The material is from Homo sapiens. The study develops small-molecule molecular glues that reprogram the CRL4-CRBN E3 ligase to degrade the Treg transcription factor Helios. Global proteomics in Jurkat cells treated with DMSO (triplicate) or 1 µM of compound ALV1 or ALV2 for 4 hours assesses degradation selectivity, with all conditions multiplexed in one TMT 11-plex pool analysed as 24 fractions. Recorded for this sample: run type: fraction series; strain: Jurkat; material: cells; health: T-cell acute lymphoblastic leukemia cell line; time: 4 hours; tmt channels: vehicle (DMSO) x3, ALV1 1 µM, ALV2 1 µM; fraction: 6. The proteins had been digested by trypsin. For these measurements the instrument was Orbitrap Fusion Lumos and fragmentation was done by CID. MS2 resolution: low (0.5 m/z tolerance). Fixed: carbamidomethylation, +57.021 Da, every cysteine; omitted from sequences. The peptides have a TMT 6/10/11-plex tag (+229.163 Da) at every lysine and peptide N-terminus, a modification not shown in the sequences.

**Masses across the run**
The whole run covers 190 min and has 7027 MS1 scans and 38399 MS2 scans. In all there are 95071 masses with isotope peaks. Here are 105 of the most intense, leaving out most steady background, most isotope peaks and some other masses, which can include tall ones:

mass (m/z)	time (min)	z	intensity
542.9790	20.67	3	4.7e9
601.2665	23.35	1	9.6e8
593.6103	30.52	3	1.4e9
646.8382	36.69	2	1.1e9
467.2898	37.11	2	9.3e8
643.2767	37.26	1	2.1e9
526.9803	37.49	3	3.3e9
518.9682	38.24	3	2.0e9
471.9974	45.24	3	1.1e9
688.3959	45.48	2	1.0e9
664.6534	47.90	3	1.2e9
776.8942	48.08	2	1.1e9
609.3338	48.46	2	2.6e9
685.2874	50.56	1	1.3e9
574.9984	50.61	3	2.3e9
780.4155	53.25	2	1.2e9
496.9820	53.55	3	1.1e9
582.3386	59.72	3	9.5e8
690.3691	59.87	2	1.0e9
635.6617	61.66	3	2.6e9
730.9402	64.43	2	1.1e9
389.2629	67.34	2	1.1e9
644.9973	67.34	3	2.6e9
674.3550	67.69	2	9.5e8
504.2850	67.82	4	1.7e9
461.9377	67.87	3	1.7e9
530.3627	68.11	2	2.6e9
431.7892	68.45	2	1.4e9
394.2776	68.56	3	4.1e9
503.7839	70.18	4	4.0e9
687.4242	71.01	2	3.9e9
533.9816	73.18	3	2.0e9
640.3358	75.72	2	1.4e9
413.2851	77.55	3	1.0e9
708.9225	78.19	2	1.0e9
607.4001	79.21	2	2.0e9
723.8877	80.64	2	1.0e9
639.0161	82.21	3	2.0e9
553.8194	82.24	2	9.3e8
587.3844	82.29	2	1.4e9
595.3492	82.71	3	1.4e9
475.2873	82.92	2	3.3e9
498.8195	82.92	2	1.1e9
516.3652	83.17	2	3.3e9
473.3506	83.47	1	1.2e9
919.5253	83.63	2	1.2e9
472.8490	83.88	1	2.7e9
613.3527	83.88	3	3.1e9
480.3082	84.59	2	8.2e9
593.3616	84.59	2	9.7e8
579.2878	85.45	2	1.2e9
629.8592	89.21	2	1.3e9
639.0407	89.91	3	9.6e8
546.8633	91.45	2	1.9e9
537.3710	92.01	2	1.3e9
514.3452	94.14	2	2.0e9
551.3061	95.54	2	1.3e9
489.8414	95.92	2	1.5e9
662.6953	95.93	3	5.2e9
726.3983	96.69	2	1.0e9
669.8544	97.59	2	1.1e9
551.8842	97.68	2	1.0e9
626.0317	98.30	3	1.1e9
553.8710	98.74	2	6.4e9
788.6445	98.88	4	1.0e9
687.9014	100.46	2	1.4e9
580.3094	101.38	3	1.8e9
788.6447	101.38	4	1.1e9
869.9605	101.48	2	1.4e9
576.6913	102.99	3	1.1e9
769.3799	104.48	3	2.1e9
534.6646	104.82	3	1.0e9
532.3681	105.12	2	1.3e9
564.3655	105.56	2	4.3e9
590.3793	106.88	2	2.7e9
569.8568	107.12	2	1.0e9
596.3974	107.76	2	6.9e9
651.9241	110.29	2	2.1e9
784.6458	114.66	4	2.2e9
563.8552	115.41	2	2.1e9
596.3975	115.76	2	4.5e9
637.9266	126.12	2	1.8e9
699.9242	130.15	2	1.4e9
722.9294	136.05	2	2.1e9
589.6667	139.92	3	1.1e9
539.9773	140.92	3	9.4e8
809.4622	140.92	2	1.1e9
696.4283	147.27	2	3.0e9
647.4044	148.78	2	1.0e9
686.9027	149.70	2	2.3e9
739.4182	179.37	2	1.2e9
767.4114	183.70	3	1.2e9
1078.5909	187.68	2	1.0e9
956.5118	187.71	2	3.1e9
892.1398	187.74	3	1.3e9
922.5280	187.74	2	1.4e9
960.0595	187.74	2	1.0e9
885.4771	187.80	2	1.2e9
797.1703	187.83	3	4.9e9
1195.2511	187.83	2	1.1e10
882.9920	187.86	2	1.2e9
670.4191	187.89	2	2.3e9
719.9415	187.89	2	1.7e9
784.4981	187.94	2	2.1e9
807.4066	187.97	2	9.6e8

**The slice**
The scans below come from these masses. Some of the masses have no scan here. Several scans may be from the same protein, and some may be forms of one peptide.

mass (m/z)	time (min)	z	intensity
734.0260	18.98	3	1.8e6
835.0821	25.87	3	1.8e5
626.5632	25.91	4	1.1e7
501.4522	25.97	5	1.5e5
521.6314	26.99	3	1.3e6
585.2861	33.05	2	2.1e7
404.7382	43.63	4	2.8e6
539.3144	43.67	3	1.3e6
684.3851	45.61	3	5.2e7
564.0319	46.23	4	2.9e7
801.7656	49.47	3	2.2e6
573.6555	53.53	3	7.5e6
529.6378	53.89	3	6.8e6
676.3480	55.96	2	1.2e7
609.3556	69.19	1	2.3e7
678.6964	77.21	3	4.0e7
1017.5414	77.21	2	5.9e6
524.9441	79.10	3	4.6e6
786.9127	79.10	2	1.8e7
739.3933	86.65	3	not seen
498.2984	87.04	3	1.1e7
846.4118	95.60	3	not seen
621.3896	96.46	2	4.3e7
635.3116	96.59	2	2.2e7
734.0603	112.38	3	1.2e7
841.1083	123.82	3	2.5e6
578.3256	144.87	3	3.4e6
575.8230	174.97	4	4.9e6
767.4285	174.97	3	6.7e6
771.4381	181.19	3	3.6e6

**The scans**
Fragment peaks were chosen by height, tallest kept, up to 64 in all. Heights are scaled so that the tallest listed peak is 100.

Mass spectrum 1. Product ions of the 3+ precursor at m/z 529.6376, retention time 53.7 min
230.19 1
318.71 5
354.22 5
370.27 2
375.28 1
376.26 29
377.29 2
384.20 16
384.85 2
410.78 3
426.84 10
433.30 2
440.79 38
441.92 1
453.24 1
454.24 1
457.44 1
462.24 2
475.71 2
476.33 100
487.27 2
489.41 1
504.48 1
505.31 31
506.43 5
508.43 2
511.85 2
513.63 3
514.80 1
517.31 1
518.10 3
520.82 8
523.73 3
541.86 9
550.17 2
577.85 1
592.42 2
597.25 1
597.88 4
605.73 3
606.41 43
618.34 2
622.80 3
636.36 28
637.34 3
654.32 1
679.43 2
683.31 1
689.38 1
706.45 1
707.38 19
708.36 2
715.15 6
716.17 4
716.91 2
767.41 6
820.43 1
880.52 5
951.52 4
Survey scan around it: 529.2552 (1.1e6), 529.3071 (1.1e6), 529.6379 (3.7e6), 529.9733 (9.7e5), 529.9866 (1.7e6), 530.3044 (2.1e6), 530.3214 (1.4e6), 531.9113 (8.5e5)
Best match: HSAELIAMEK (very strong)
Peak labels:
230.19 1 ?
318.71 5 ?
354.22 5 y(4)++
370.27 2 ?
375.28 1 ?
376.26 29 y(1)
377.29 2 y(1) 13C
384.20 16 b(5)++
384.85 2 ?
410.78 3 y(5)++
426.84 10 ?
433.30 2 ?
440.79 38 b(6)++
441.92 1 ?
453.24 1 ?
454.24 1 ?
457.44 1 ?
462.24 2 ?
475.71 2 ?
476.33 100 b(7)++
487.27 2 ?
489.41 1 ?
504.48 1 ?
505.31 31 y(2)
506.43 5 y(2) 13C
508.43 2 ?
511.85 2 ?
513.63 3 ?
514.80 1 ?
517.31 1 ?
518.10 3 ?
520.82 8 ?
523.73 3 ?
541.86 9 b(8)++
550.17 2 ?
577.85 1 ?
592.42 2 ?
597.25 1 ?
597.88 4 ?
605.73 3 ?
606.41 43 b(9)++
618.34 2 ?
622.80 3 ?
636.36 28 y(3)
637.34 3 y(3) 13C
654.32 1 ?
679.43 2 ?
683.31 1 ?
689.38 1 ?
706.45 1 ?
707.38 19 y(4)
708.36 2 y(4) 13C
715.15 6 ?
716.17 4 ?
716.91 2 ?
767.41 6 b(5)
820.43 1 y(5)
880.52 5 b(6)
951.52 4 b(7)

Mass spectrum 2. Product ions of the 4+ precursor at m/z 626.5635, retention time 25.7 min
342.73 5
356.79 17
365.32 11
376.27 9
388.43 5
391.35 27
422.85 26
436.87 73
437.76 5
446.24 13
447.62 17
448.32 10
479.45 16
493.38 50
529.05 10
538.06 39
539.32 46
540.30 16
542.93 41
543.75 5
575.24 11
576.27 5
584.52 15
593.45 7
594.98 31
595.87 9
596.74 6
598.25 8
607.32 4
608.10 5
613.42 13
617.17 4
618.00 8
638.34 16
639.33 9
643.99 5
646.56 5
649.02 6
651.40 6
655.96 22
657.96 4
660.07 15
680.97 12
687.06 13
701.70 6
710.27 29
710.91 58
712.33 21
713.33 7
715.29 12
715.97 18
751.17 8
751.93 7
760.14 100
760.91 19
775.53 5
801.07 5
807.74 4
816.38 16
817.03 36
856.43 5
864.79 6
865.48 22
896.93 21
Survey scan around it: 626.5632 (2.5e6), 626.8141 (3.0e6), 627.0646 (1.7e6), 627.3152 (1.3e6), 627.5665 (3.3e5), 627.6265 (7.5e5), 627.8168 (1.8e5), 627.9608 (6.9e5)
Best match: SEEHCIVTEDGNQHVYK (very strong)
Peak labels:
342.73 5 ?
356.79 17 b(4)++
365.32 11 ?
376.27 9 y(1)
388.43 5 ?
391.35 27 ?
422.85 26 ?
436.87 73 b(5)++
437.76 5 ?
446.24 13 b(2)
447.62 17 ?
448.32 10 ?
479.45 16 ?
493.38 50 b(6)++
529.05 10 ?
538.06 39 y(7)++
539.32 46 y(2)
540.30 16 y(2) 13C
542.93 41 b(7)++
543.75 5 ?
575.24 11 b(3)
576.27 5 b(3) 13C
584.52 15 b(8)-H2O++
593.45 7 b(8)++
594.98 31 ?
595.87 9 ?
596.74 6 ?
598.25 8 y(13)+++
607.32 4 ?
608.10 5 ?
613.42 13 ?
617.17 4 ?
618.00 8 ?
638.34 16 y(3)
639.33 9 y(3) 13C
643.99 5 ?
646.56 5 ?
649.02 6 ?
651.40 6 ?
655.96 22 ?
657.96 4 b(9)++
660.07 15 y(9)++
680.97 12 ?
687.06 13 ?
701.70 6 ?
710.27 29 y(10)++ or b(16)+++
710.91 58 ?
712.33 21 b(4)
713.33 7 b(4) 13C
715.29 12 b(10)++
715.97 18 ?
751.17 8 ?
751.93 7 ?
760.14 100 y(11)++
760.91 19 ?
775.53 5 y(4)
801.07 5 b(12)++
807.74 4 ?
816.38 16 y(12)++
817.03 36 ?
856.43 5 ?
864.79 6 ?
865.48 22 ?
896.93 21 y(13)++

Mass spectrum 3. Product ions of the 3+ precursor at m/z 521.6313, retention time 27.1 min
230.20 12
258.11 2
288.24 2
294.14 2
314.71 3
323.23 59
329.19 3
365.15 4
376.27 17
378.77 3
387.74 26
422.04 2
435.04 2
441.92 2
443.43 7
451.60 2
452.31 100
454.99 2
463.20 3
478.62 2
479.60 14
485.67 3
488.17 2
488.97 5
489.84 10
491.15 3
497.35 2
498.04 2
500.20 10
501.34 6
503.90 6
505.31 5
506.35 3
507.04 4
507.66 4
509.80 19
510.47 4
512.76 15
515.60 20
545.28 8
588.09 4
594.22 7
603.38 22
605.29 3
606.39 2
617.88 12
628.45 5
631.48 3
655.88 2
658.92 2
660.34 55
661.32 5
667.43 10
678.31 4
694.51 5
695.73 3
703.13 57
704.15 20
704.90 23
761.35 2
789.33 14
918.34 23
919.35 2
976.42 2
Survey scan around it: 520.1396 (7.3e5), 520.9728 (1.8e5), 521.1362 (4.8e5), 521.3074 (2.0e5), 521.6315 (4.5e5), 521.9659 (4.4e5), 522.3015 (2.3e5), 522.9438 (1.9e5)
Best match: VSEDEELRK (very strong)
Peak labels:
230.20 12 ?
258.11 2 ?
288.24 2 ?
294.14 2 ?
314.71 3 ?
323.23 59 y(3)++
329.19 3 b(1)
365.15 4 ?
376.27 17 y(1)
378.77 3 ?
387.74 26 y(4)++
422.04 2 ?
435.04 2 ?
441.92 2 ?
443.43 7 ?
451.60 2 ?
452.31 100 y(5)++
454.99 2 ?
463.20 3 ?
478.62 2 ?
479.60 14 ?
485.67 3 ?
488.17 2 ?
488.97 5 ?
489.84 10 ?
491.15 3 ?
497.35 2 ?
498.04 2 ?
500.20 10 ?
501.34 6 ?
503.90 6 ?
505.31 5 ?
506.35 3 ?
507.04 4 ?
507.66 4 ?
509.80 19 y(6)++
510.47 4 ?
512.76 15 ?
515.60 20 parent-H2O+++
545.28 8 b(3)
588.09 4 ?
594.22 7 ?
603.38 22 ?
605.29 3 ?
606.39 2 ?
617.88 12 y(8)++
628.45 5 y(3)-NH3
631.48 3 ?
655.88 2 ?
658.92 2 ?
660.34 55 b(4)
661.32 5 b(4) 13C
667.43 10 ?
678.31 4 ?
694.51 5 ?
695.73 3 ?
703.13 57 ?
704.15 20 ?
704.90 23 ?
761.35 2 ?
789.33 14 b(5)
918.34 23 b(6)
919.35 2 b(6) 13C
976.42 2 ?

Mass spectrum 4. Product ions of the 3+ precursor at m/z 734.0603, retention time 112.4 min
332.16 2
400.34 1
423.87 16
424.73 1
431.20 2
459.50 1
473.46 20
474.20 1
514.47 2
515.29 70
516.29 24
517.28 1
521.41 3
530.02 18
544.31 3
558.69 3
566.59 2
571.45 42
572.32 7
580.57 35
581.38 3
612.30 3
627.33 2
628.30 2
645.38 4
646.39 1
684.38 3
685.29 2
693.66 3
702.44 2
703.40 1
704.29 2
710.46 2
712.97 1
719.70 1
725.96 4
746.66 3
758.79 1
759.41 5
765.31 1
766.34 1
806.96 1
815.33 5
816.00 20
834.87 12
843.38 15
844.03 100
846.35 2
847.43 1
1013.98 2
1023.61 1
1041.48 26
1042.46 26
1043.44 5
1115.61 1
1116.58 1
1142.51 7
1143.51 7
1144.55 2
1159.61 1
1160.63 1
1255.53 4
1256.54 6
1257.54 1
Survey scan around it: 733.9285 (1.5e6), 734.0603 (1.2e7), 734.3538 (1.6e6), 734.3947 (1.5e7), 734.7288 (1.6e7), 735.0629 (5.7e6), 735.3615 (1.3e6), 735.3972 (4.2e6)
Best match: GIDPPHVLTPEMIPPSDR (very strong)
Peak labels:
332.16 2 ?
400.34 1 ?
423.87 16 b(6)++
424.73 1 ?
431.20 2 ?
459.50 1 ?
473.46 20 b(7)++
474.20 1 ?
514.47 2 ?
515.29 70 b(3)
516.29 24 b(3) 13C
517.28 1 ?
521.41 3 y(9)++
530.02 18 b(8)++
544.31 3 ?
558.69 3 ?
566.59 2 ?
571.45 42 ?
572.32 7 ?
580.57 35 b(9)++
581.38 3 ?
612.30 3 b(4)
627.33 2 ?
628.30 2 ?
645.38 4 ?
646.39 1 ?
684.38 3 y(6)
685.29 2 ?
693.66 3 ?
702.44 2 ?
703.40 1 ?
704.29 2 ?
710.46 2 ?
712.97 1 ?
719.70 1 ?
725.96 4 ?
746.66 3 ?
758.79 1 ?
759.41 5 ?
765.31 1 ?
766.34 1 ?
806.96 1 ?
815.33 5 y(7)
816.00 20 ?
834.87 12 y(15)-NH3++ or y(15)-H2O++
843.38 15 y(15)++
844.03 100 ?
846.35 2 ?
847.43 1 ?
1013.98 2 ?
1023.61 1 ?
1041.48 26 y(9)
1042.46 26 ?
1043.44 5 ?
1115.61 1 ?
1116.58 1 ?
1142.51 7 y(10)
1143.51 7 ?
1144.55 2 ?
1159.61 1 b(9)
1160.63 1 ?
1255.53 4 y(11)
1256.54 6 b(10)
1257.54 1 b(10) 13C

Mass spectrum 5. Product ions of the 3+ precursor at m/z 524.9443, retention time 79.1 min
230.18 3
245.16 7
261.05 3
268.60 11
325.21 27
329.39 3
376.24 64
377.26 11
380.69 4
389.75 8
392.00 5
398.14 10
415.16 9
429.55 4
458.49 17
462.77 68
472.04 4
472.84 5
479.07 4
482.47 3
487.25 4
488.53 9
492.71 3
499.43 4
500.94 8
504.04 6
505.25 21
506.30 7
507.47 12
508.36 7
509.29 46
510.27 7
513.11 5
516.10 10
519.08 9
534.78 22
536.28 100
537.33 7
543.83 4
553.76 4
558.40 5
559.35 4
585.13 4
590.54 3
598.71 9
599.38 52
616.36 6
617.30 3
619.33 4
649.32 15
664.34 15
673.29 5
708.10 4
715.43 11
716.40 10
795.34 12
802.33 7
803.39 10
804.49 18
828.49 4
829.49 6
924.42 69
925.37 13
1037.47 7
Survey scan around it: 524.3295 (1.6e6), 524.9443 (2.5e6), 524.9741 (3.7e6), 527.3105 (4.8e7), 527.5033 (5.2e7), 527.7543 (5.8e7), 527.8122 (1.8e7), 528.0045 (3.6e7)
Best match: YEAAMELCK (very strong)
Peak labels:
230.18 3 ?
245.16 7 ?
261.05 3 ?
268.60 11 y(2)++
325.21 27 y(3)++
329.39 3 ?
376.24 64 y(1)
377.26 11 y(1) 13C
380.69 4 ?
389.75 8 ?
392.00 5 ?
398.14 10 b(5)++
415.16 9 ?
429.55 4 ?
458.49 17 ?
462.77 68 b(6)++
472.04 4 ?
472.84 5 ?
479.07 4 ?
482.47 3 ?
487.25 4 ?
488.53 9 ?
492.71 3 ?
499.43 4 ?
500.94 8 ?
504.04 6 ?
505.25 21 b(2)-NH3
506.30 7 b(2)-NH3 13C
507.47 12 ?
508.36 7 ?
509.29 46 ?
510.27 7 ?
513.11 5 ?
516.10 10 ?
519.08 9 ?
534.78 22 ?
536.28 100 y(2)
537.33 7 y(2) 13C
543.83 4 ?
553.76 4 ?
558.40 5 ?
559.35 4 ?
585.13 4 ?
590.54 3 ?
598.71 9 ?
599.38 52 b(8)++
616.36 6 ?
617.30 3 ?
619.33 4 ?
649.32 15 y(3)
664.34 15 b(4)
673.29 5 ?
708.10 4 ?
715.43 11 ?
716.40 10 ?
795.34 12 b(5)
802.33 7 ?
803.39 10 ?
804.49 18 ?
828.49 4 ?
829.49 6 ?
924.42 69 b(6)
925.37 13 b(6) 13C
1037.47 7 b(7)

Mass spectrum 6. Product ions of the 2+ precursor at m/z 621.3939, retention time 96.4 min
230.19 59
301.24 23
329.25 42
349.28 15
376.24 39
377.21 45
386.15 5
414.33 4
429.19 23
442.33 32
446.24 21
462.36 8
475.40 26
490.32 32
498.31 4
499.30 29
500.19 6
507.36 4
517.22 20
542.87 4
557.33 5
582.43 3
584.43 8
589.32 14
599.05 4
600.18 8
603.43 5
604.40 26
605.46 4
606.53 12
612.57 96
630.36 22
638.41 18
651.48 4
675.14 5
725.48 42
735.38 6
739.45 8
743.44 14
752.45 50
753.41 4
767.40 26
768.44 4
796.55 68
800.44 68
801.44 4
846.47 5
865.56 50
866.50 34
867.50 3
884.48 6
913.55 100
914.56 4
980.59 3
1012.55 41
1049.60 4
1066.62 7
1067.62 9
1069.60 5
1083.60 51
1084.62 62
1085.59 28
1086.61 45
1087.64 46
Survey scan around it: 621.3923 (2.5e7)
Best match: VLGIIAPSSR (very strong)
Peak labels:
230.19 59 ?
301.24 23 a(1)
329.25 42 b(1)
349.28 15 y(3)
376.24 39 ?
377.21 45 ?
386.15 5 ?
414.33 4 a(2)
429.19 23 y(4)-NH3
442.33 32 b(2)
446.24 21 y(4)
462.36 8 ?
475.40 26 ?
490.32 32 ?
498.31 4 ?
499.30 29 b(3)
500.19 6 ?
507.36 4 ?
517.22 20 y(5)
542.87 4 ?
557.33 5 ?
582.43 3 ?
584.43 8 a(4)
589.32 14 ?
599.05 4 ?
600.18 8 ?
603.43 5 ?
604.40 26 ?
605.46 4 ?
606.53 12 ?
612.57 96 parent-H2O++
630.36 22 y(6)
638.41 18 ?
651.48 4 ?
675.14 5 ?
725.48 42 b(5)
735.38 6 ?
739.45 8 ?
743.44 14 y(7)
752.45 50 ?
753.41 4 ?
767.40 26 ?
768.44 4 ?
796.55 68 b(6)
800.44 68 y(8)
801.44 4 y(8) 13C
846.47 5 ?
865.56 50 ?
866.50 34 ?
867.50 3 ?
884.48 6 ?
913.55 100 y(9)
914.56 4 y(9) 13C
980.59 3 b(8)
1012.55 41 ?
1049.60 4 b(9)-H2O
1066.62 7 ?
1067.62 9 b(9)
1069.60 5 ?
1083.60 51 ?
1084.62 62 ?
1085.59 28 ?
1086.61 45 ?
1087.64 46 ?

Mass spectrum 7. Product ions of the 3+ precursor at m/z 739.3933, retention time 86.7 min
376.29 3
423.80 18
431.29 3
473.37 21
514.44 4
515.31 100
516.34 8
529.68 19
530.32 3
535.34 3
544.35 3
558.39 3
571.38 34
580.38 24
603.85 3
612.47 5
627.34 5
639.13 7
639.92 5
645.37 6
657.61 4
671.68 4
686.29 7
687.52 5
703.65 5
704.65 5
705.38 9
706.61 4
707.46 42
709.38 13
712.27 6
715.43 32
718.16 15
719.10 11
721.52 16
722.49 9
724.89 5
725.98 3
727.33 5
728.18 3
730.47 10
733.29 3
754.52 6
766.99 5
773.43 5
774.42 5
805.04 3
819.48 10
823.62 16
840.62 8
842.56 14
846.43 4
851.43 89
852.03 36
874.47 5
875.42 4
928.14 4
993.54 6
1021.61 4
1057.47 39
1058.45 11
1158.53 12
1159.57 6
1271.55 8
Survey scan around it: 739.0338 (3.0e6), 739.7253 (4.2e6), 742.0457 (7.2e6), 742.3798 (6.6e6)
Against scan 4, this peptide measures about 16.00 Da heavier. Shared peaks include scan 4's b(3), b(4), b(6)++, b(7)++ and b(9)++. Shifted by that mass, divided by the ion's charge: that scan's y(9) to 1057.47, y(10) to 1158.53, y(11) to 1271.55, y(15)++ to 851.43.
Best match: GIDPPHVLTPEM(+15.99)IPPSDR (very strong)
Peak labels:
376.29 3 ?
423.80 18 b(6)++
431.29 3 ?
473.37 21 b(7)++
514.44 4 ?
515.31 100 b(3)
516.34 8 b(3) 13C
529.68 19 ?
530.32 3 ?
535.34 3 ?
544.35 3 ?
558.39 3 ?
571.38 34 y(5) or b(9)-H2O++
580.38 24 b(9)++
603.85 3 ?
612.47 5 b(4)
627.34 5 ?
639.13 7 ?
639.92 5 ?
645.37 6 ?
657.61 4 ?
671.68 4 ?
686.29 7 ?
687.52 5 ?
703.65 5 ?
704.65 5 ?
705.38 9 ?
706.61 4 ?
707.46 42 ?
709.38 13 b(5)
712.27 6 ?
715.43 32 ?
718.16 15 ?
719.10 11 ?
721.52 16 ?
722.49 9 ?
724.89 5 ?
725.98 3 ?
727.33 5 ?
728.18 3 ?
730.47 10 ?
733.29 3 ?
754.52 6 y(13)++
766.99 5 b(12)++
773.43 5 ?
774.42 5 ?
805.04 3 ?
819.48 10 ?
823.62 16 b(13)++
840.62 8 ?
842.56 14 y(15)-H2O++
846.43 4 b(6)
851.43 89 y(15)++
852.03 36 ?
874.47 5 ?
875.42 4 ?
928.14 4 ?
993.54 6 ?
1021.61 4 b(17)++
1057.47 39 y(9)
1058.45 11 y(9) 13C
1158.53 12 y(10)
1159.57 6 ?
1271.55 8 y(11)

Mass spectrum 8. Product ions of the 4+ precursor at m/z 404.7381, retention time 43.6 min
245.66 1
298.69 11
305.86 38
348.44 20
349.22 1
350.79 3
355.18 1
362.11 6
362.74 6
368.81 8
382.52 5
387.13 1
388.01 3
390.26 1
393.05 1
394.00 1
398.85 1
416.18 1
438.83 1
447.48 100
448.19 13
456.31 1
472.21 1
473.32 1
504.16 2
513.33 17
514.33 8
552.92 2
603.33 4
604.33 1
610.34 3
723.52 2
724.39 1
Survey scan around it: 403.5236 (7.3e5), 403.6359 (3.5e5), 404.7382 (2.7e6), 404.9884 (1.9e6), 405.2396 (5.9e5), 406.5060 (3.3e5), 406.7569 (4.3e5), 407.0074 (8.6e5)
Best match: ILGPIPSHM(+15.99)IHR (very strong)
Peak labels:
245.66 1 ?
298.69 11 y(7)+++
305.86 38 b(4)++
348.44 20 ?
349.22 1 ?
350.79 3 ?
355.18 1 ?
362.11 6 ?
362.74 6 ?
368.81 8 y(9)+++
382.52 5 ?
387.13 1 ?
388.01 3 ?
390.26 1 ?
393.05 1 ?
394.00 1 ?
398.85 1 ?
416.18 1 ?
438.83 1 ?
447.48 100 y(7)++
448.19 13 ?
456.31 1 ?
472.21 1 ?
473.32 1 ?
504.16 2 y(8)++
513.33 17 b(3)
514.33 8 b(3) 13C
552.92 2 ?
603.33 4 ?
604.33 1 ?
610.34 3 b(4)
723.52 2 ?
724.39 1 ?

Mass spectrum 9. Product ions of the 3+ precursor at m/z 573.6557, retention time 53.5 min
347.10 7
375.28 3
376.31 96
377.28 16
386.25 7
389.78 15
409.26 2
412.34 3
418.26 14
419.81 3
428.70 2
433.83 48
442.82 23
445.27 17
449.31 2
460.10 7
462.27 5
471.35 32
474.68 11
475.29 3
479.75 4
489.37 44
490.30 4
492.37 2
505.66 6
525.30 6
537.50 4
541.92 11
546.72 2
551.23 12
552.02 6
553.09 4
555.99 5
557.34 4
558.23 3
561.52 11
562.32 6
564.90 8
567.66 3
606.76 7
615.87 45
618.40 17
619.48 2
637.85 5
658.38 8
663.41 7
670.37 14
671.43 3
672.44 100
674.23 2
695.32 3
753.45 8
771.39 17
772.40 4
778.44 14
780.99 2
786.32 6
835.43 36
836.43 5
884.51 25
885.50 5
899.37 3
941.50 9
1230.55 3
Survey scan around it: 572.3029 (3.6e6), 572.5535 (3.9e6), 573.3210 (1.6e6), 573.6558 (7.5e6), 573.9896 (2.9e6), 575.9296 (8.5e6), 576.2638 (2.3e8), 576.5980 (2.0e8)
Best match: SQPGATIGCEIK (very strong)
Peak labels:
347.10 7 ?
375.28 3 ?
376.31 96 y(1)
377.28 16 y(1) 13C
386.25 7 b(6)++
389.78 15 y(4)++
409.26 2 ?
412.34 3 ?
418.26 14 y(5)++
419.81 3 ?
428.70 2 ?
433.83 48 b(7)-H2O++
442.82 23 b(7)++
445.27 17 b(2)
449.31 2 ?
460.10 7 ?
462.27 5 b(8)-H2O++
471.35 32 b(8)++ or y(2)-H2O
474.68 11 y(6)++
475.29 3 ?
479.75 4 ?
489.37 44 y(2)
490.30 4 y(2) 13C
492.37 2 ?
505.66 6 ?
525.30 6 ?
537.50 4 ?
541.92 11 ?
546.72 2 ?
551.23 12 b(9)++
552.02 6 ?
553.09 4 ?
555.99 5 ?
557.34 4 ?
558.23 3 ?
561.52 11 ?
562.32 6 ?
564.90 8 ?
567.66 3 ?
606.76 7 ?
615.87 45 b(10)++
618.40 17 y(3)
619.48 2 y(3) 13C
637.85 5 y(10)++
658.38 8 ?
663.41 7 ?
670.37 14 b(5)
671.43 3 b(5) 13C
672.44 100 b(11)++
674.23 2 ?
695.32 3 ?
753.45 8 b(6)-H2O
771.39 17 b(6)
772.40 4 b(6) 13C
778.44 14 y(4)
780.99 2 ?
786.32 6 ?
835.43 36 y(5)
836.43 5 y(5) 13C
884.51 25 b(7)
885.50 5 b(7) 13C
899.37 3 ?
941.50 9 b(8)
1230.55 3 b(10)

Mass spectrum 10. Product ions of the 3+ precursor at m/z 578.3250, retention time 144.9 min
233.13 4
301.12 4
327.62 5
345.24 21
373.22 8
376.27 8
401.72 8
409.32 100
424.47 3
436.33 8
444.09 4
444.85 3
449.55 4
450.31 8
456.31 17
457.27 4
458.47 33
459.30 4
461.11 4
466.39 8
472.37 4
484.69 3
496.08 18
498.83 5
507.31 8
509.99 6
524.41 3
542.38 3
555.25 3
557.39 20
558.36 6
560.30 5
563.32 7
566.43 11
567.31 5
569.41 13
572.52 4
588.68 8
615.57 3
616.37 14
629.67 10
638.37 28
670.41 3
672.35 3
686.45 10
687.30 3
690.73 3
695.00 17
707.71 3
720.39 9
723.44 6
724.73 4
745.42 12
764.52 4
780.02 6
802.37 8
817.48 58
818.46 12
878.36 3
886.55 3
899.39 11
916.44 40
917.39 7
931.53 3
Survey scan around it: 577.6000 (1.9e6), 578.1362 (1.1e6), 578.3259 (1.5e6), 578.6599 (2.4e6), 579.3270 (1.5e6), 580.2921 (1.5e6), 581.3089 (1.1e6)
Best match: LICEGNPYVLGIR (very strong)
Peak labels:
233.13 4 ?
301.12 4 ?
327.62 5 ?
345.24 21 y(3)
373.22 8 b(4)++
376.27 8 ?
401.72 8 ?
409.32 100 y(7)++
424.47 3 ?
436.33 8 ?
444.09 4 ?
444.85 3 ?
449.55 4 ?
450.31 8 ?
456.31 17 b(2)
457.27 4 b(2) 13C
458.47 33 y(4) or b(6)++
459.30 4 ?
461.11 4 ?
466.39 8 y(8)++
472.37 4 ?
484.69 3 ?
496.08 18 ?
498.83 5 ?
507.31 8 b(7)++
509.99 6 ?
524.41 3 ?
542.38 3 ?
555.25 3 ?
557.39 20 y(5)
558.36 6 y(5) 13C
560.30 5 ?
563.32 7 ?
566.43 11 ?
567.31 5 ?
569.41 13 ?
572.52 4 ?
588.68 8 b(8)++
615.57 3 ?
616.37 14 b(3)
629.67 10 ?
638.37 28 b(9)++
670.41 3 ?
672.35 3 ?
686.45 10 ?
687.30 3 ?
690.73 3 ?
695.00 17 b(10)++
707.71 3 ?
720.39 9 y(6)
723.44 6 b(11)++
724.73 4 ?
745.42 12 b(4)
764.52 4 ?
780.02 6 b(12)++
802.37 8 b(5)
817.48 58 y(7)
818.46 12 y(7) 13C
878.36 3 ?
886.55 3 ?
899.39 11 ?
916.44 40 b(6)
917.39 7 b(6) 13C
931.53 3 y(8)

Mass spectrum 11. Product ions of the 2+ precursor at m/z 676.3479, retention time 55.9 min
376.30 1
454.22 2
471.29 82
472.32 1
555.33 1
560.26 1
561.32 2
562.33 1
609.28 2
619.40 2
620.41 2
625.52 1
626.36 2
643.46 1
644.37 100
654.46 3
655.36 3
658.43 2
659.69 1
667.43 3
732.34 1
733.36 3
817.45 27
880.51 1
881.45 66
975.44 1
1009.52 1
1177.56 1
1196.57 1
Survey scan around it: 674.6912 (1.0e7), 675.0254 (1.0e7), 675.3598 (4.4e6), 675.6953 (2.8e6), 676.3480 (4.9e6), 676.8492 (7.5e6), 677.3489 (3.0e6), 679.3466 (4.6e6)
Best match: M(+15.99)LEFDPAQR (very strong)
Peak labels:
376.30 1 ?
454.22 2 y(4)-NH3
471.29 82 y(4)
472.32 1 ?
555.33 1 ?
560.26 1 ?
561.32 2 ?
562.33 1 ?
609.28 2 ?
619.40 2 b(3)
620.41 2 ?
625.52 1 ?
626.36 2 ?
643.46 1 ?
644.37 100 ?
654.46 3 ?
655.36 3 ?
658.43 2 ?
659.69 1 ?
667.43 3 parent-H2O++
732.34 1 ?
733.36 3 y(6)
817.45 27 ?
880.51 1 ?
881.45 66 b(5)
975.44 1 ?
1009.52 1 ?
1177.56 1 b(8)
1196.57 1 ?

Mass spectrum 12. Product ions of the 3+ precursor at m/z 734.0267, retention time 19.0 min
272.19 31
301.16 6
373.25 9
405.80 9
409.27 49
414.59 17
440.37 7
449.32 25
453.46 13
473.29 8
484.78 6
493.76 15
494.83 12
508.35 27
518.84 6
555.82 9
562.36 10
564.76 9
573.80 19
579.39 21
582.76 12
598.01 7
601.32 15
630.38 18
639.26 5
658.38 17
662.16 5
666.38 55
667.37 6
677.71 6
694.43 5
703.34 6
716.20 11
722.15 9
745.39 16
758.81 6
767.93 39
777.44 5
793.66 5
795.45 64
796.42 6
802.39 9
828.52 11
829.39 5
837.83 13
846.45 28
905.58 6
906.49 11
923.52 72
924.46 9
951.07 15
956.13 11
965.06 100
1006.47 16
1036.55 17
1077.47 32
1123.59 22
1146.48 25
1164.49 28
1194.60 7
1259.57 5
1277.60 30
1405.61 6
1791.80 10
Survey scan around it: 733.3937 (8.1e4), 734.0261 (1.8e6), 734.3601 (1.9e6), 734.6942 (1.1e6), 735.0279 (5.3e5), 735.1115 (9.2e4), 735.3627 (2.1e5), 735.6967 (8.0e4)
Best match: NEQGSTCASLQESAVHPR (very strong)
Peak labels:
272.19 31 y(2)
301.16 6 b(3)++
373.25 9 b(5)++
405.80 9 ?
409.27 49 y(3)
414.59 17 ?
440.37 7 ?
449.32 25 ?
453.46 13 ?
473.29 8 b(2)
484.78 6 ?
493.76 15 ?
494.83 12 ?
508.35 27 y(4)
518.84 6 y(9)++
555.82 9 ?
562.36 10 y(10)++ or y(5)-NH3
564.76 9 ?
573.80 19 b(9)-H2O++
579.39 21 y(5)
582.76 12 b(9)++
598.01 7 y(11)++
601.32 15 b(3)
630.38 18 a(4) or b(10)-H2O++
639.26 5 b(10)++
658.38 17 b(4)
662.16 5 ?
666.38 55 y(6)
667.37 6 y(6) 13C
677.71 6 y(12)++
694.43 5 b(11)-H2O++
703.34 6 b(11)++
716.20 11 ?
722.15 9 ?
745.39 16 b(5)
758.81 6 b(12)-H2O++
767.93 39 b(12)++
777.44 5 y(7)-H2O
793.66 5 ?
795.45 64 y(7)
796.42 6 y(7) 13C
802.39 9 b(13)-H2O++
828.52 11 b(6)-H2O
829.39 5 ?
837.83 13 b(14)-H2O++
846.45 28 b(6)
905.58 6 y(8)-H2O
906.49 11 y(8)-NH3
923.52 72 y(8)
924.46 9 y(8) 13C
951.07 15 ?
956.13 11 b(16)-H2O++
965.06 100 b(16)++
1006.47 16 b(7)
1036.55 17 y(9)
1077.47 32 b(8)
1123.59 22 y(10)
1146.48 25 b(9)-H2O
1164.49 28 b(9)
1194.60 7 y(11)
1259.57 5 b(10)-H2O
1277.60 30 b(10)
1405.61 6 b(11)
1791.80 10 b(15)

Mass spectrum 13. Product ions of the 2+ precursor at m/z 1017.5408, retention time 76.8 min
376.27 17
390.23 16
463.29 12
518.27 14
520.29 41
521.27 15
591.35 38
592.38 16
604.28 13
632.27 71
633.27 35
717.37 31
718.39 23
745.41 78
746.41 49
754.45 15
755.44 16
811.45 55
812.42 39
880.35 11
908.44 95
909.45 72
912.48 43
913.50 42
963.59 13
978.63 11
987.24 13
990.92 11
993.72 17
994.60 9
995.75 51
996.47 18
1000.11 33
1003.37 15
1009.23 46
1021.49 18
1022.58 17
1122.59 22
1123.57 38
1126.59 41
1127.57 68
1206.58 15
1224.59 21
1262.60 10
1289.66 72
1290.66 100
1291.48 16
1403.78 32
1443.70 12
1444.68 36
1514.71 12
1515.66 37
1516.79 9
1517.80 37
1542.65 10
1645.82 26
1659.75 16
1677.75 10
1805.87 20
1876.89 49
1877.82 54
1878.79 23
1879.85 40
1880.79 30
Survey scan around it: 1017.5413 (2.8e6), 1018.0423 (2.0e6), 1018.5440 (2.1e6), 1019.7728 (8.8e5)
Best match: CQNIYLTTGYAGSK (very strong)
Peak labels:
376.27 17 y(1)
390.23 16 b(1)
463.29 12 y(2)
518.27 14 b(2)
520.29 41 y(3)
521.27 15 y(3) 13C
591.35 38 y(4)
592.38 16 y(4) 13C
604.28 13 a(3)
632.27 71 b(3)
633.27 35 b(3) 13C
717.37 31 a(4)
718.39 23 ?
745.41 78 b(4)
746.41 49 ?
754.45 15 y(5)
755.44 16 ?
811.45 55 y(6)
812.42 39 ?
880.35 11 a(5)
908.44 95 b(5)
909.45 72 ?
912.48 43 y(7)
913.50 42 ?
963.59 13 ?
978.63 11 ?
987.24 13 ?
990.92 11 ?
993.72 17 ?
994.60 9 ?
995.75 51 ?
996.47 18 y(8)-NH3
1000.11 33 ?
1003.37 15 b(6)-H2O
1009.23 46 ?
1021.49 18 b(6)
1022.58 17 ?
1122.59 22 b(7)
1123.57 38 ?
1126.59 41 y(9)
1127.57 68 ?
1206.58 15 b(8)-NH3
1224.59 21 ?
1262.60 10 b(9)-H2O
1289.66 72 y(10)
1290.66 100 ?
1291.48 16 ?
1403.78 32 ?
1443.70 12 b(10)
1444.68 36 ?
1514.71 12 b(11)
1515.66 37 ?
1516.79 9 y(12)
1517.80 37 ?
1542.65 10 ?
1645.82 26 ?
1659.75 16 ?
1677.75 10 ?
1805.87 20 ?
1876.89 49 ?
1877.82 54 ?
1878.79 23 ?
1879.85 40 ?
1880.79 30 ?

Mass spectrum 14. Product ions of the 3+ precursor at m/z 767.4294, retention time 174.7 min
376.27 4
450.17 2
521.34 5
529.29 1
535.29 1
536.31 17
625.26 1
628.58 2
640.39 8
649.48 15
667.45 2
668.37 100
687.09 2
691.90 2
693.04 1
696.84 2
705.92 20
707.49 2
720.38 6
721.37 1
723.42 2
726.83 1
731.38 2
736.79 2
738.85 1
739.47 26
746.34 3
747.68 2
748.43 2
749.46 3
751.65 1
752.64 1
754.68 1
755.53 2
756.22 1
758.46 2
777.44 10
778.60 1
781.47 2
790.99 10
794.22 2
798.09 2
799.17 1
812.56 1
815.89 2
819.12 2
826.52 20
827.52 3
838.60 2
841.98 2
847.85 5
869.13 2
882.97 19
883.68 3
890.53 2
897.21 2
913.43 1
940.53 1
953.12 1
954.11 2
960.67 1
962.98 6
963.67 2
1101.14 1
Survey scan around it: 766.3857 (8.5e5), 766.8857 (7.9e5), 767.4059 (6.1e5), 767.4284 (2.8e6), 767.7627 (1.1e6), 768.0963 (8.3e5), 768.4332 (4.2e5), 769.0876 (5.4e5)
Best match: HENITTAATEIIGAICK (very strong)
Peak labels:
376.27 4 y(1)
450.17 2 ?
521.34 5 ?
529.29 1 ?
535.29 1 ?
536.31 17 y(2)
625.26 1 ?
628.58 2 ?
640.39 8 b(10)-H2O++
649.48 15 y(3) or b(10)++
667.45 2 ?
668.37 100 ?
687.09 2 ?
691.90 2 ?
693.04 1 ?
696.84 2 ?
705.92 20 b(11)++
707.49 2 ?
720.38 6 y(4)
721.37 1 y(4) 13C
723.42 2 b(4)
726.83 1 ?
731.38 2 ?
736.79 2 ?
738.85 1 ?
739.47 26 ?
746.34 3 ?
747.68 2 ?
748.43 2 ?
749.46 3 ?
751.65 1 ?
752.64 1 ?
754.68 1 ?
755.53 2 ?
756.22 1 ?
758.46 2 ?
777.44 10 y(5)
778.60 1 y(5) 13C
781.47 2 ?
790.99 10 b(13)++
794.22 2 ?
798.09 2 ?
799.17 1 ?
812.56 1 ?
815.89 2 ?
819.12 2 ?
826.52 20 b(14)++
827.52 3 ?
838.60 2 ?
841.98 2 ?
847.85 5 ?
869.13 2 ?
882.97 19 b(15)++
883.68 3 ?
890.53 2 y(6)
897.21 2 ?
913.43 1 ?
940.53 1 ?
953.12 1 ?
954.11 2 ?
960.67 1 ?
962.98 6 b(16)++
963.67 2 ?
1101.14 1 ?

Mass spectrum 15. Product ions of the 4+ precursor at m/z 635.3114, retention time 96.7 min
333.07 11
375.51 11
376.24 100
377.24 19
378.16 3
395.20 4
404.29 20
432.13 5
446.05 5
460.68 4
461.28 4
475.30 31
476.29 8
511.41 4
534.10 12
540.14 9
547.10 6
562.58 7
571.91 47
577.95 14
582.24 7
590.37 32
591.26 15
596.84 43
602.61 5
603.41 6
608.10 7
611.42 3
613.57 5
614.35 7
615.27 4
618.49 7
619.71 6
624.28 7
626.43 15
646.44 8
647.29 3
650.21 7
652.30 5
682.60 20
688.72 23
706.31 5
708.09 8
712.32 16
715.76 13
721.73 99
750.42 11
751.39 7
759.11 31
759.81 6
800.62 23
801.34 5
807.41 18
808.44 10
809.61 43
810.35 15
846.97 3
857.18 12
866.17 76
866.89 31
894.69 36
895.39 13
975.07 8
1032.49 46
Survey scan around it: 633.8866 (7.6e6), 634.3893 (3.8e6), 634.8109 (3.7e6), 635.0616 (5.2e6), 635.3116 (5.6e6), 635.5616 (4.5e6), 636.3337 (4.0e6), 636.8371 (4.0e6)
Best match: LMCSLCHCPGATIGCDVK isolated at M+1 (very strong)
Peak labels:
333.07 11 ?
375.51 11 ?
376.24 100 y(1)
377.24 19 y(1) 13C
378.16 3 ?
395.20 4 ?
404.29 20 y(5)++
432.13 5 ?
446.05 5 ?
460.68 4 ?
461.28 4 ?
475.30 31 y(2)
476.29 8 y(2) 13C
511.41 4 y(7)++
534.10 12 ?
540.14 9 ?
547.10 6 ?
562.58 7 ?
571.91 47 ?
577.95 14 ?
582.24 7 ?
590.37 32 y(3)
591.26 15 y(3) 13C
596.84 43 ?
602.61 5 ?
603.41 6 ?
608.10 7 ?
611.42 3 ?
613.57 5 ?
614.35 7 ?
615.27 4 ?
618.49 7 ?
619.71 6 ?
624.28 7 ?
626.43 15 ?
646.44 8 b(8)++
647.29 3 ?
650.21 7 ?
652.30 5 ?
682.60 20 ?
688.72 23 y(16)+++
706.31 5 ?
708.09 8 ?
712.32 16 ?
715.76 13 ?
721.73 99 ?
750.42 11 y(4)
751.39 7 ?
759.11 31 b(11)++
759.81 6 ?
800.62 23 b(12)-H2O++
801.34 5 ?
807.41 18 y(5)
808.44 10 y(5) 13C
809.61 43 b(12)++
810.35 15 ?
846.97 3 ?
857.18 12 b(13)-H2O++
866.17 76 b(13)++
866.89 31 ?
894.69 36 b(14)++
895.39 13 ?
975.07 8 ?
1032.49 46 y(16)++

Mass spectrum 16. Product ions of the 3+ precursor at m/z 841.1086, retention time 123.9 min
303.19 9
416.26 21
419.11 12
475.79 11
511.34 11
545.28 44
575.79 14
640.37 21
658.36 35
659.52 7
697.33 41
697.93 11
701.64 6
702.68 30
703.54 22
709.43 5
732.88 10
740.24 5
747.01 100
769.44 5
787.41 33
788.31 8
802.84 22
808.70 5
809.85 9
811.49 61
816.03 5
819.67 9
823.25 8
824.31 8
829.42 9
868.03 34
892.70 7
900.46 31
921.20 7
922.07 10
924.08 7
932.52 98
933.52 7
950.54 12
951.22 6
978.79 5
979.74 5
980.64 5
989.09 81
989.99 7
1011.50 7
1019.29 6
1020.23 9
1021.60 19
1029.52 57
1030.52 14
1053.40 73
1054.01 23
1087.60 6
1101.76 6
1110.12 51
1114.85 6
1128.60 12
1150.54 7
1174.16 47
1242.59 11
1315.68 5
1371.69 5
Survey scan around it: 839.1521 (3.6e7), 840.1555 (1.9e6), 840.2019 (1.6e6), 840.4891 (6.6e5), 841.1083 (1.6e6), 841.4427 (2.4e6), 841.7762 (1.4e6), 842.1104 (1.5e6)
Best match: HQVDQLAEENVELELELQR (very strong)
Peak labels:
303.19 9 y(2)
416.26 21 y(3)
419.11 12 b(5)++
475.79 11 b(6)++
511.34 11 b(7)++
545.28 44 y(4)
575.79 14 b(8)++
640.37 21 b(9)++ or y(5)-H2O
658.36 35 y(5)
659.52 7 y(5) 13C
697.33 41 b(10)++
697.93 11 ?
701.64 6 ?
702.68 30 ?
703.54 22 ?
709.43 5 b(4)
732.88 10 ?
740.24 5 ?
747.01 100 b(11)++
769.44 5 y(6)-H2O
787.41 33 y(6)
788.31 8 y(6) 13C
802.84 22 b(12)-NH3++ or b(12)-H2O++
808.70 5 ?
809.85 9 ?
811.49 61 b(12)++
816.03 5 ?
819.67 9 ?
823.25 8 ?
824.31 8 ?
829.42 9 ?
868.03 34 b(13)++
892.70 7 ?
900.46 31 y(7)
921.20 7 ?
922.07 10 ?
924.08 7 ?
932.52 98 b(14)++ or b(6)-H2O
933.52 7 ?
950.54 12 b(6)
951.22 6 ?
978.79 5 ?
979.74 5 ?
980.64 5 ?
989.09 81 b(15)++
989.99 7 ?
1011.50 7 y(8)-H2O
1019.29 6 ?
1020.23 9 ?
1021.60 19 b(7)
1029.52 57 y(8)
1030.52 14 y(8) 13C
1053.40 73 b(16)++
1054.01 23 ?
1087.60 6 ?
1101.76 6 ?
1110.12 51 b(17)++
1114.85 6 ?
1128.60 12 y(9)
1150.54 7 b(8)
1174.16 47 b(18)++
1242.59 11 y(10)
1315.68 5 ?
1371.69 5 y(11)

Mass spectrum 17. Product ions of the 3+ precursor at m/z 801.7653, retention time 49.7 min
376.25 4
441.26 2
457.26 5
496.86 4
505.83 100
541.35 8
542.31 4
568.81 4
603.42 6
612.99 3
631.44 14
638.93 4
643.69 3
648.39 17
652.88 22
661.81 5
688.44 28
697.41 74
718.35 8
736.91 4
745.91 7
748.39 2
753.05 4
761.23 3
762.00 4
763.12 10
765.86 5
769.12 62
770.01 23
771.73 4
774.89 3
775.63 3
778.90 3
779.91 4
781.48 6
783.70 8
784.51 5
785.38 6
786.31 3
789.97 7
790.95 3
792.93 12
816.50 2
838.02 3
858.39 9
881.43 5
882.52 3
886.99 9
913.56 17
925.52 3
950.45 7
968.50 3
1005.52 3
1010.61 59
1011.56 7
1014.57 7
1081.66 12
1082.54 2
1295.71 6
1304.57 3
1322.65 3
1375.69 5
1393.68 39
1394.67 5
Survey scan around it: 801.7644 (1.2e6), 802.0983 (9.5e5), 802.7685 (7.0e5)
Best match: RS(+79.97)SLQSPASVAPPQGPGTK (weak); else RSS(+79.97)LQSPASVAPPQGPGTK (very weak); else RSSLQS(+79.97)PASVAPPQGPGTK (very weak)
Too few site-determining ions to place the modification firmly.
Peak labels under the best match:
376.25 4 y(1)
441.26 2 b(5)++
457.26 5 y(7)++
496.86 4 ?
505.83 100 y(8)++
541.35 8 y(9)++
542.31 4 ?
568.81 4 b(8)++
603.42 6 ?
612.99 3 b(10)-H3PO4++
631.44 14 y(4)
638.93 4 ?
643.69 3 ?
648.39 17 b(11)-H3PO4++
652.88 22 b(10)-H2O++
661.81 5 ?
688.44 28 y(5)
697.41 74 b(11)++
718.35 8 y(13)++
736.91 4 ?
745.91 7 ?
748.39 2 ?
753.05 4 ?
761.23 3 ?
762.00 4 y(14)++
763.12 10 ?
765.86 5 ?
769.12 62 parent-H3PO4+++
770.01 23 ?
771.73 4 ?
774.89 3 ?
775.63 3 ?
778.90 3 ?
779.91 4 ?
781.48 6 ?
783.70 8 ?
784.51 5 ?
785.38 6 ?
786.31 3 ?
789.97 7 ?
790.95 3 ?
792.93 12 ?
816.50 2 y(6)
838.02 3 b(15)-H3PO4++
858.39 9 b(14)++
881.43 5 b(5)
882.52 3 ?
886.99 9 b(15)++ or b(16)-H3PO4++
913.56 17 y(7)
925.52 3 ?
950.45 7 b(6)-H2O
968.50 3 b(6)
1005.52 3 ?
1010.61 59 y(8)
1011.56 7 y(8) 13C
1014.57 7 b(18)++
1081.66 12 y(9)
1082.54 2 y(9) 13C
1295.71 6 b(11)-H3PO4
1304.57 3 ?
1322.65 3 b(10)
1375.69 5 b(11)-H2O
1393.68 39 b(11)
1394.67 5 b(11) 13C

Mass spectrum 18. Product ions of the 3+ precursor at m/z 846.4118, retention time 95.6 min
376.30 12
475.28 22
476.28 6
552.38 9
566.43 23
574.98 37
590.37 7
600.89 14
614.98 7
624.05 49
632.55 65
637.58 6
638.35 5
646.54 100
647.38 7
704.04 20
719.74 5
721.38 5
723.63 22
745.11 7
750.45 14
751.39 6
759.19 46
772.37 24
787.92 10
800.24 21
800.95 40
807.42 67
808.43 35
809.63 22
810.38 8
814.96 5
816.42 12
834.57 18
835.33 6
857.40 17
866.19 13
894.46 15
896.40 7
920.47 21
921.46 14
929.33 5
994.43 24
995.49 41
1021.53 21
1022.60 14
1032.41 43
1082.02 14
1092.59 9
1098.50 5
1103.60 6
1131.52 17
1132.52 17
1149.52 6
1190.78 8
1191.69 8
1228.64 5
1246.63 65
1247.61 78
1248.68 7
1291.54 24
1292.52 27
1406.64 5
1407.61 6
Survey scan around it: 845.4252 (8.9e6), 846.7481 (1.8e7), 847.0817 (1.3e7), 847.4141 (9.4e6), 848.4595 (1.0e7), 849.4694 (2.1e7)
Best match: LMCSLCHCPGATIGCDVK (very strong)
Peak labels:
376.30 12 y(1)
475.28 22 y(2)
476.28 6 y(2) 13C
552.38 9 ?
566.43 23 b(7)++ or y(9)-H2O++
574.98 37 ?
590.37 7 y(3)
600.89 14 ?
614.98 7 y(10)-H2O++
624.05 49 y(10)++
632.55 65 ?
637.58 6 ?
638.35 5 ?
646.54 100 b(8)++
647.38 7 ?
704.04 20 y(11)++
719.74 5 ?
721.38 5 b(4)
723.63 22 b(10)++
745.11 7 ?
750.45 14 y(4)
751.39 6 y(4) 13C
759.19 46 b(11)++
772.37 24 y(12)++
787.92 10 ?
800.24 21 b(12)-H2O++
800.95 40 ?
807.42 67 y(5)
808.43 35 y(5) 13C
809.63 22 ?
810.38 8 ?
814.96 5 ?
816.42 12 b(5)-H2O
834.57 18 ?
835.33 6 ?
857.40 17 b(13)-H2O++ or b(13)-NH3++
866.19 13 b(13)++
894.46 15 b(14)++
896.40 7 ?
920.47 21 y(6)
921.46 14 y(6) 13C
929.33 5 ?
994.43 24 b(6)
995.49 41 ?
1021.53 21 y(7)
1022.60 14 y(7) 13C
1032.41 43 y(16)++ or b(16)++
1082.02 14 ?
1092.59 9 y(8)
1098.50 5 ?
1103.60 6 a(7)
1131.52 17 b(7)
1132.52 17 y(9)-NH3
1149.52 6 y(9)
1190.78 8 ?
1191.69 8 ?
1228.64 5 y(10)-H2O
1246.63 65 y(10)
1247.61 78 ?
1248.68 7 ?
1291.54 24 b(8)
1292.52 27 ?
1406.64 5 y(11)
1407.61 6 ?

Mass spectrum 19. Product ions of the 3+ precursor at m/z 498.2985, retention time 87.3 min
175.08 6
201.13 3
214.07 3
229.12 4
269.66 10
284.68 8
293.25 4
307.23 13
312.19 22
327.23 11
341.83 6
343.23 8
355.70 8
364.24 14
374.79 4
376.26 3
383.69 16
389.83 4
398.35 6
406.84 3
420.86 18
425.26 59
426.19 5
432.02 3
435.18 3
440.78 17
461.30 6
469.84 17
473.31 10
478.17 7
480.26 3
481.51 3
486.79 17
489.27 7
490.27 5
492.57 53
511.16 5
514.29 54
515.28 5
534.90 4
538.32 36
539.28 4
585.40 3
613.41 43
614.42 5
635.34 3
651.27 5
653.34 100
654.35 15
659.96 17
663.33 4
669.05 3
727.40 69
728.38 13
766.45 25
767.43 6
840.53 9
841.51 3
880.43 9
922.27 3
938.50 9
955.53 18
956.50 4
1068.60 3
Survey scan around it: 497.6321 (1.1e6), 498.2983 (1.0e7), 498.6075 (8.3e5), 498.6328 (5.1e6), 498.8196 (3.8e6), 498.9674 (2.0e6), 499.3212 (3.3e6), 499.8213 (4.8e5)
Best match: LGNVNIDIIHR (very strong)
Peak labels:
175.08 6 y(1)
201.13 3 ?
214.07 3 ?
229.12 4 ?
269.66 10 y(4)++
284.68 8 ?
293.25 4 ?
307.23 13 b(4)++
312.19 22 y(2)
327.23 11 y(5)++
341.83 6 ?
343.23 8 b(1)
355.70 8 b(5)-H2O++ or b(5)-NH3++
364.24 14 b(5)++
374.79 4 ?
376.26 3 ?
383.69 16 y(6)++
389.83 4 ?
398.35 6 ?
406.84 3 ?
420.86 18 b(6)++
425.26 59 y(3)
426.19 5 y(3) 13C
432.02 3 ?
435.18 3 ?
440.78 17 y(7)++
461.30 6 ?
469.84 17 ?
473.31 10 ?
478.17 7 ?
480.26 3 ?
481.51 3 ?
486.79 17 ?
489.27 7 ?
490.27 5 ?
492.57 53 parent-H2O+++
511.16 5 ?
514.29 54 b(3)
515.28 5 b(3) 13C
534.90 4 b(8)++
538.32 36 y(4)
539.28 4 y(4) 13C
585.40 3 a(4)
613.41 43 b(4)
614.42 5 b(4) 13C
635.34 3 y(5)-H2O
651.27 5 ?
653.34 100 y(5)
654.35 15 y(5) 13C
659.96 17 b(10)++
663.33 4 ?
669.05 3 ?
727.40 69 b(5)
728.38 13 b(5) 13C
766.45 25 y(6)
767.43 6 y(6) 13C
840.53 9 b(6)
841.51 3 b(6) 13C
880.43 9 y(7)
922.27 3 ?
938.50 9 b(7)-NH3
955.53 18 b(7)
956.50 4 b(7) 13C
1068.60 3 b(8)

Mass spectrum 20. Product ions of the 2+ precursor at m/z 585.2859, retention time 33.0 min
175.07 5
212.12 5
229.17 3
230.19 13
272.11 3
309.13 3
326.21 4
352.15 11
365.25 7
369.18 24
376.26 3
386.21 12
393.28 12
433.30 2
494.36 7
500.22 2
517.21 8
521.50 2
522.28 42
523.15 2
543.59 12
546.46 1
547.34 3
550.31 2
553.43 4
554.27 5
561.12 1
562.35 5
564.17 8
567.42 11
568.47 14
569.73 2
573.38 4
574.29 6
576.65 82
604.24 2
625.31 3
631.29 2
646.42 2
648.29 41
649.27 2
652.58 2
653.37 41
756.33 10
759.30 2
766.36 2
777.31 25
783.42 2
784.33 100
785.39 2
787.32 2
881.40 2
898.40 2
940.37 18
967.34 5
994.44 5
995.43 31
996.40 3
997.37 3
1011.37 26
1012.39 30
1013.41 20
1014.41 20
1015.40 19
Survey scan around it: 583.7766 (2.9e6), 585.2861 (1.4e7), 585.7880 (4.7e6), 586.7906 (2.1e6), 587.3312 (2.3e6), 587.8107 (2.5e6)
Best match: YEMMPNR (very strong)
Peak labels:
175.07 5 y(1)
212.12 5 ?
229.17 3 ?
230.19 13 ?
272.11 3 y(2)-NH3
309.13 3 ?
326.21 4 ?
352.15 11 ?
365.25 7 a(1)
369.18 24 y(3)-NH3
376.26 3 ?
386.21 12 y(3)
393.28 12 b(1)
433.30 2 ?
494.36 7 a(2)
500.22 2 ?
517.21 8 y(4)
521.50 2 ?
522.28 42 b(2)
523.15 2 b(2) 13C
543.59 12 ?
546.46 1 ?
547.34 3 ?
550.31 2 ?
553.43 4 ?
554.27 5 ?
561.12 1 ?
562.35 5 ?
564.17 8 ?
567.42 11 ?
568.47 14 ?
569.73 2 ?
573.38 4 ?
574.29 6 ?
576.65 82 parent-H2O++
604.24 2 ?
625.31 3 a(3)
631.29 2 y(5)-NH3
646.42 2 ?
648.29 41 y(5)
649.27 2 y(5) 13C
652.58 2 ?
653.37 41 b(3)
756.33 10 a(4)
759.30 2 y(6)-H2O
766.36 2 b(4)-H2O
777.31 25 y(6)
783.42 2 ?
784.33 100 b(4)
785.39 2 b(4) 13C
787.32 2 ?
881.40 2 b(5)
898.40 2 ?
940.37 18 ?
967.34 5 ?
994.44 5 ?
995.43 31 b(6)
996.40 3 b(6) 13C
997.37 3 ?
1011.37 26 ?
1012.39 30 ?
1013.41 20 ?
1014.41 20 ?
1015.40 19 ?

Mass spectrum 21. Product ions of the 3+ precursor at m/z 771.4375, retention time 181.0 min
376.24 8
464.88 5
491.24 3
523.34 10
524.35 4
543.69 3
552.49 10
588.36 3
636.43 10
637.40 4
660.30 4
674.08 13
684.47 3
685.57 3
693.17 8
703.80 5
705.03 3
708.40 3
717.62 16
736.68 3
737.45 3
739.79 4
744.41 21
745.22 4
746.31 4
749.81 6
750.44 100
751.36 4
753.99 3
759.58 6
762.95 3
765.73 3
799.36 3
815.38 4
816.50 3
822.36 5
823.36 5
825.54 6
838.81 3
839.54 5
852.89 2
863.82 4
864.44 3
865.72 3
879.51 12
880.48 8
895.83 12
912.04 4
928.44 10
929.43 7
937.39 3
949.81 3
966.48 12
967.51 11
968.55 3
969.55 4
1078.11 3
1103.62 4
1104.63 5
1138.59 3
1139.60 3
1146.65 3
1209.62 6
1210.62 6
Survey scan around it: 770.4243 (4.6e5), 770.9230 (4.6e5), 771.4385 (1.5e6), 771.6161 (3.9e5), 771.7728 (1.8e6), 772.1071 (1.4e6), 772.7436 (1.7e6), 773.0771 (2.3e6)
Best match: NM(+15.99)PVQLPLAHSGWLFK (very strong)
Peak labels:
376.24 8 y(1)
464.88 5 ?
491.24 3 b(2)
523.34 10 y(2)
524.35 4 y(2) 13C
543.69 3 ?
552.49 10 y(7)++
588.36 3 b(3)
636.43 10 y(3)
637.40 4 y(3) 13C
660.30 4 ?
674.08 13 b(10)++
684.47 3 ?
685.57 3 ?
693.17 8 y(10)++
703.80 5 ?
705.03 3 ?
708.40 3 ?
717.62 16 b(11)++
736.68 3 ?
737.45 3 ?
739.79 4 ?
744.41 21 ?
745.22 4 ?
746.31 4 ?
749.81 6 ?
750.44 100 ?
751.36 4 ?
753.99 3 ?
759.58 6 ?
762.95 3 ?
765.73 3 ?
799.36 3 ?
815.38 4 b(5)
816.50 3 ?
822.36 5 ?
823.36 5 ?
825.54 6 ?
838.81 3 ?
839.54 5 ?
852.89 2 ?
863.82 4 ?
864.44 3 ?
865.72 3 ?
879.51 12 y(5)
880.48 8 y(5) 13C
895.83 12 b(14)++
912.04 4 ?
928.44 10 b(6)
929.43 7 b(6) 13C
937.39 3 ?
949.81 3 ?
966.48 12 y(6)
967.51 11 ?
968.55 3 ?
969.55 4 ?
1078.11 3 ?
1103.62 4 y(7)
1104.63 5 ?
1138.59 3 b(8)
1139.60 3 ?
1146.65 3 ?
1209.62 6 b(9)
1210.62 6 ?

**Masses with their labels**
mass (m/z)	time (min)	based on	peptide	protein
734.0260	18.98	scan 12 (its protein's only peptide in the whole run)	NEQGSTCASLQESAVHPR	DBNL (rests on one peptide)
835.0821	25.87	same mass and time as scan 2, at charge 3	SEEHCIVTEDGNQHVYK	PYROXD1
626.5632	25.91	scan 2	SEEHCIVTEDGNQHVYK	PYROXD1
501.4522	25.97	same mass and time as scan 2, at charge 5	SEEHCIVTEDGNQHVYK	PYROXD1
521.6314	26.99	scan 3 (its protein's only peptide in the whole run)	VSEDEELRK	TDRKH (rests on one peptide)
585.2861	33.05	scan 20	YEMMPNR	NKRF
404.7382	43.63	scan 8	ILGPIPSHM(+15.99)IHR	CLK3
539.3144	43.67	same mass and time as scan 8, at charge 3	ILGPIPSHM(+15.99)IHR	CLK3
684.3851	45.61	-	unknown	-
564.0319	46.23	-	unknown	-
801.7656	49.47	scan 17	RS(+79.97)SLQSPASVAPPQGPGTK (only a guess)	CCDC88B, if the peptide is right
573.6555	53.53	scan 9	SQPGATIGCEIK	PHF6
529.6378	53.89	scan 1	HSAELIAMEK	ZFC3H1
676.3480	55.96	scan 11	M(+15.99)LEFDPAQR	CLK3
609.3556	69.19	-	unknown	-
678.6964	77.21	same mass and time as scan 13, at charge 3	CQNIYLTTGYAGSK	NKRF
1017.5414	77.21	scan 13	CQNIYLTTGYAGSK	NKRF
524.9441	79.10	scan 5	YEAAMELCK	ZFC3H1
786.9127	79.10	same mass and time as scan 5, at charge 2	YEAAMELCK	ZFC3H1
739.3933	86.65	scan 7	GIDPPHVLTPEM(+15.99)IPPSDR	EPS15
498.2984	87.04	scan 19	LGNVNIDIIHR	UTP20
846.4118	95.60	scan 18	LMCSLCHCPGATIGCDVK	PHF6
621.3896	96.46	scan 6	VLGIIAPSSR	CCDC88B
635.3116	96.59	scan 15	LMCSLCHCPGATIGCDVK isolated at M+1	PHF6
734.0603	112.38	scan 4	GIDPPHVLTPEMIPPSDR	EPS15
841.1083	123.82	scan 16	HQVDQLAEENVELELELQR	CCDC88B
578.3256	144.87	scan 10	LICEGNPYVLGIR	PYROXD1
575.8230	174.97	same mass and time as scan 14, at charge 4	HENITTAATEIIGAICK	UTP20
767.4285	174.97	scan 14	HENITTAATEIIGAICK	UTP20
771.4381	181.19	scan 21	NM(+15.99)PVQLPLAHSGWLFK	POLR3D

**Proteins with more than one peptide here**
- Scans 1 and 5: 2 peptides of Zinc finger C3H1 domain-containing protein (ZFC3H1, O60293). These scans cover residues 957-966 and 1618-1626 of its 1989 residues.
- Scans 2 and 10: 2 peptides of Pyridine nucleotide-disulfide oxidoreductase domain-containing protein 1 (PYROXD1, Q8WU10). These scans cover residues 92-108 and 120-132 of its 500 residues.
- Scans 6 and 16: 2 peptides of Coiled-coil domain-containing protein 88B (CCDC88B, A6NC98). These scans cover residues 65-74 and 410-428 of its 1476 residues. Scan 17 may belong here too.
- Scans 8 and 11: 2 peptides of Dual specificity protein kinase CLK3 (CLK3, P49761). These scans cover residues 389-400 and 452-460 of its 490 residues.
- Scans 9, 15 and 18: 2 peptides of PHD finger protein 6 (PHF6, Q8IWS0). These scans cover residues 80-97 and 284-295 of its 365 residues.
- Scans 13 and 20: 2 peptides of NF-kappa-B-repressing factor (NKRF, O15226). These scans cover residues 246-259 and 368-374 of its 690 residues.
- Scans 14 and 19: 2 peptides of Small subunit processome component 20 homolog (UTP20, O75691). These scans cover residues 23-33 and 1629-1645 of its 2785 residues.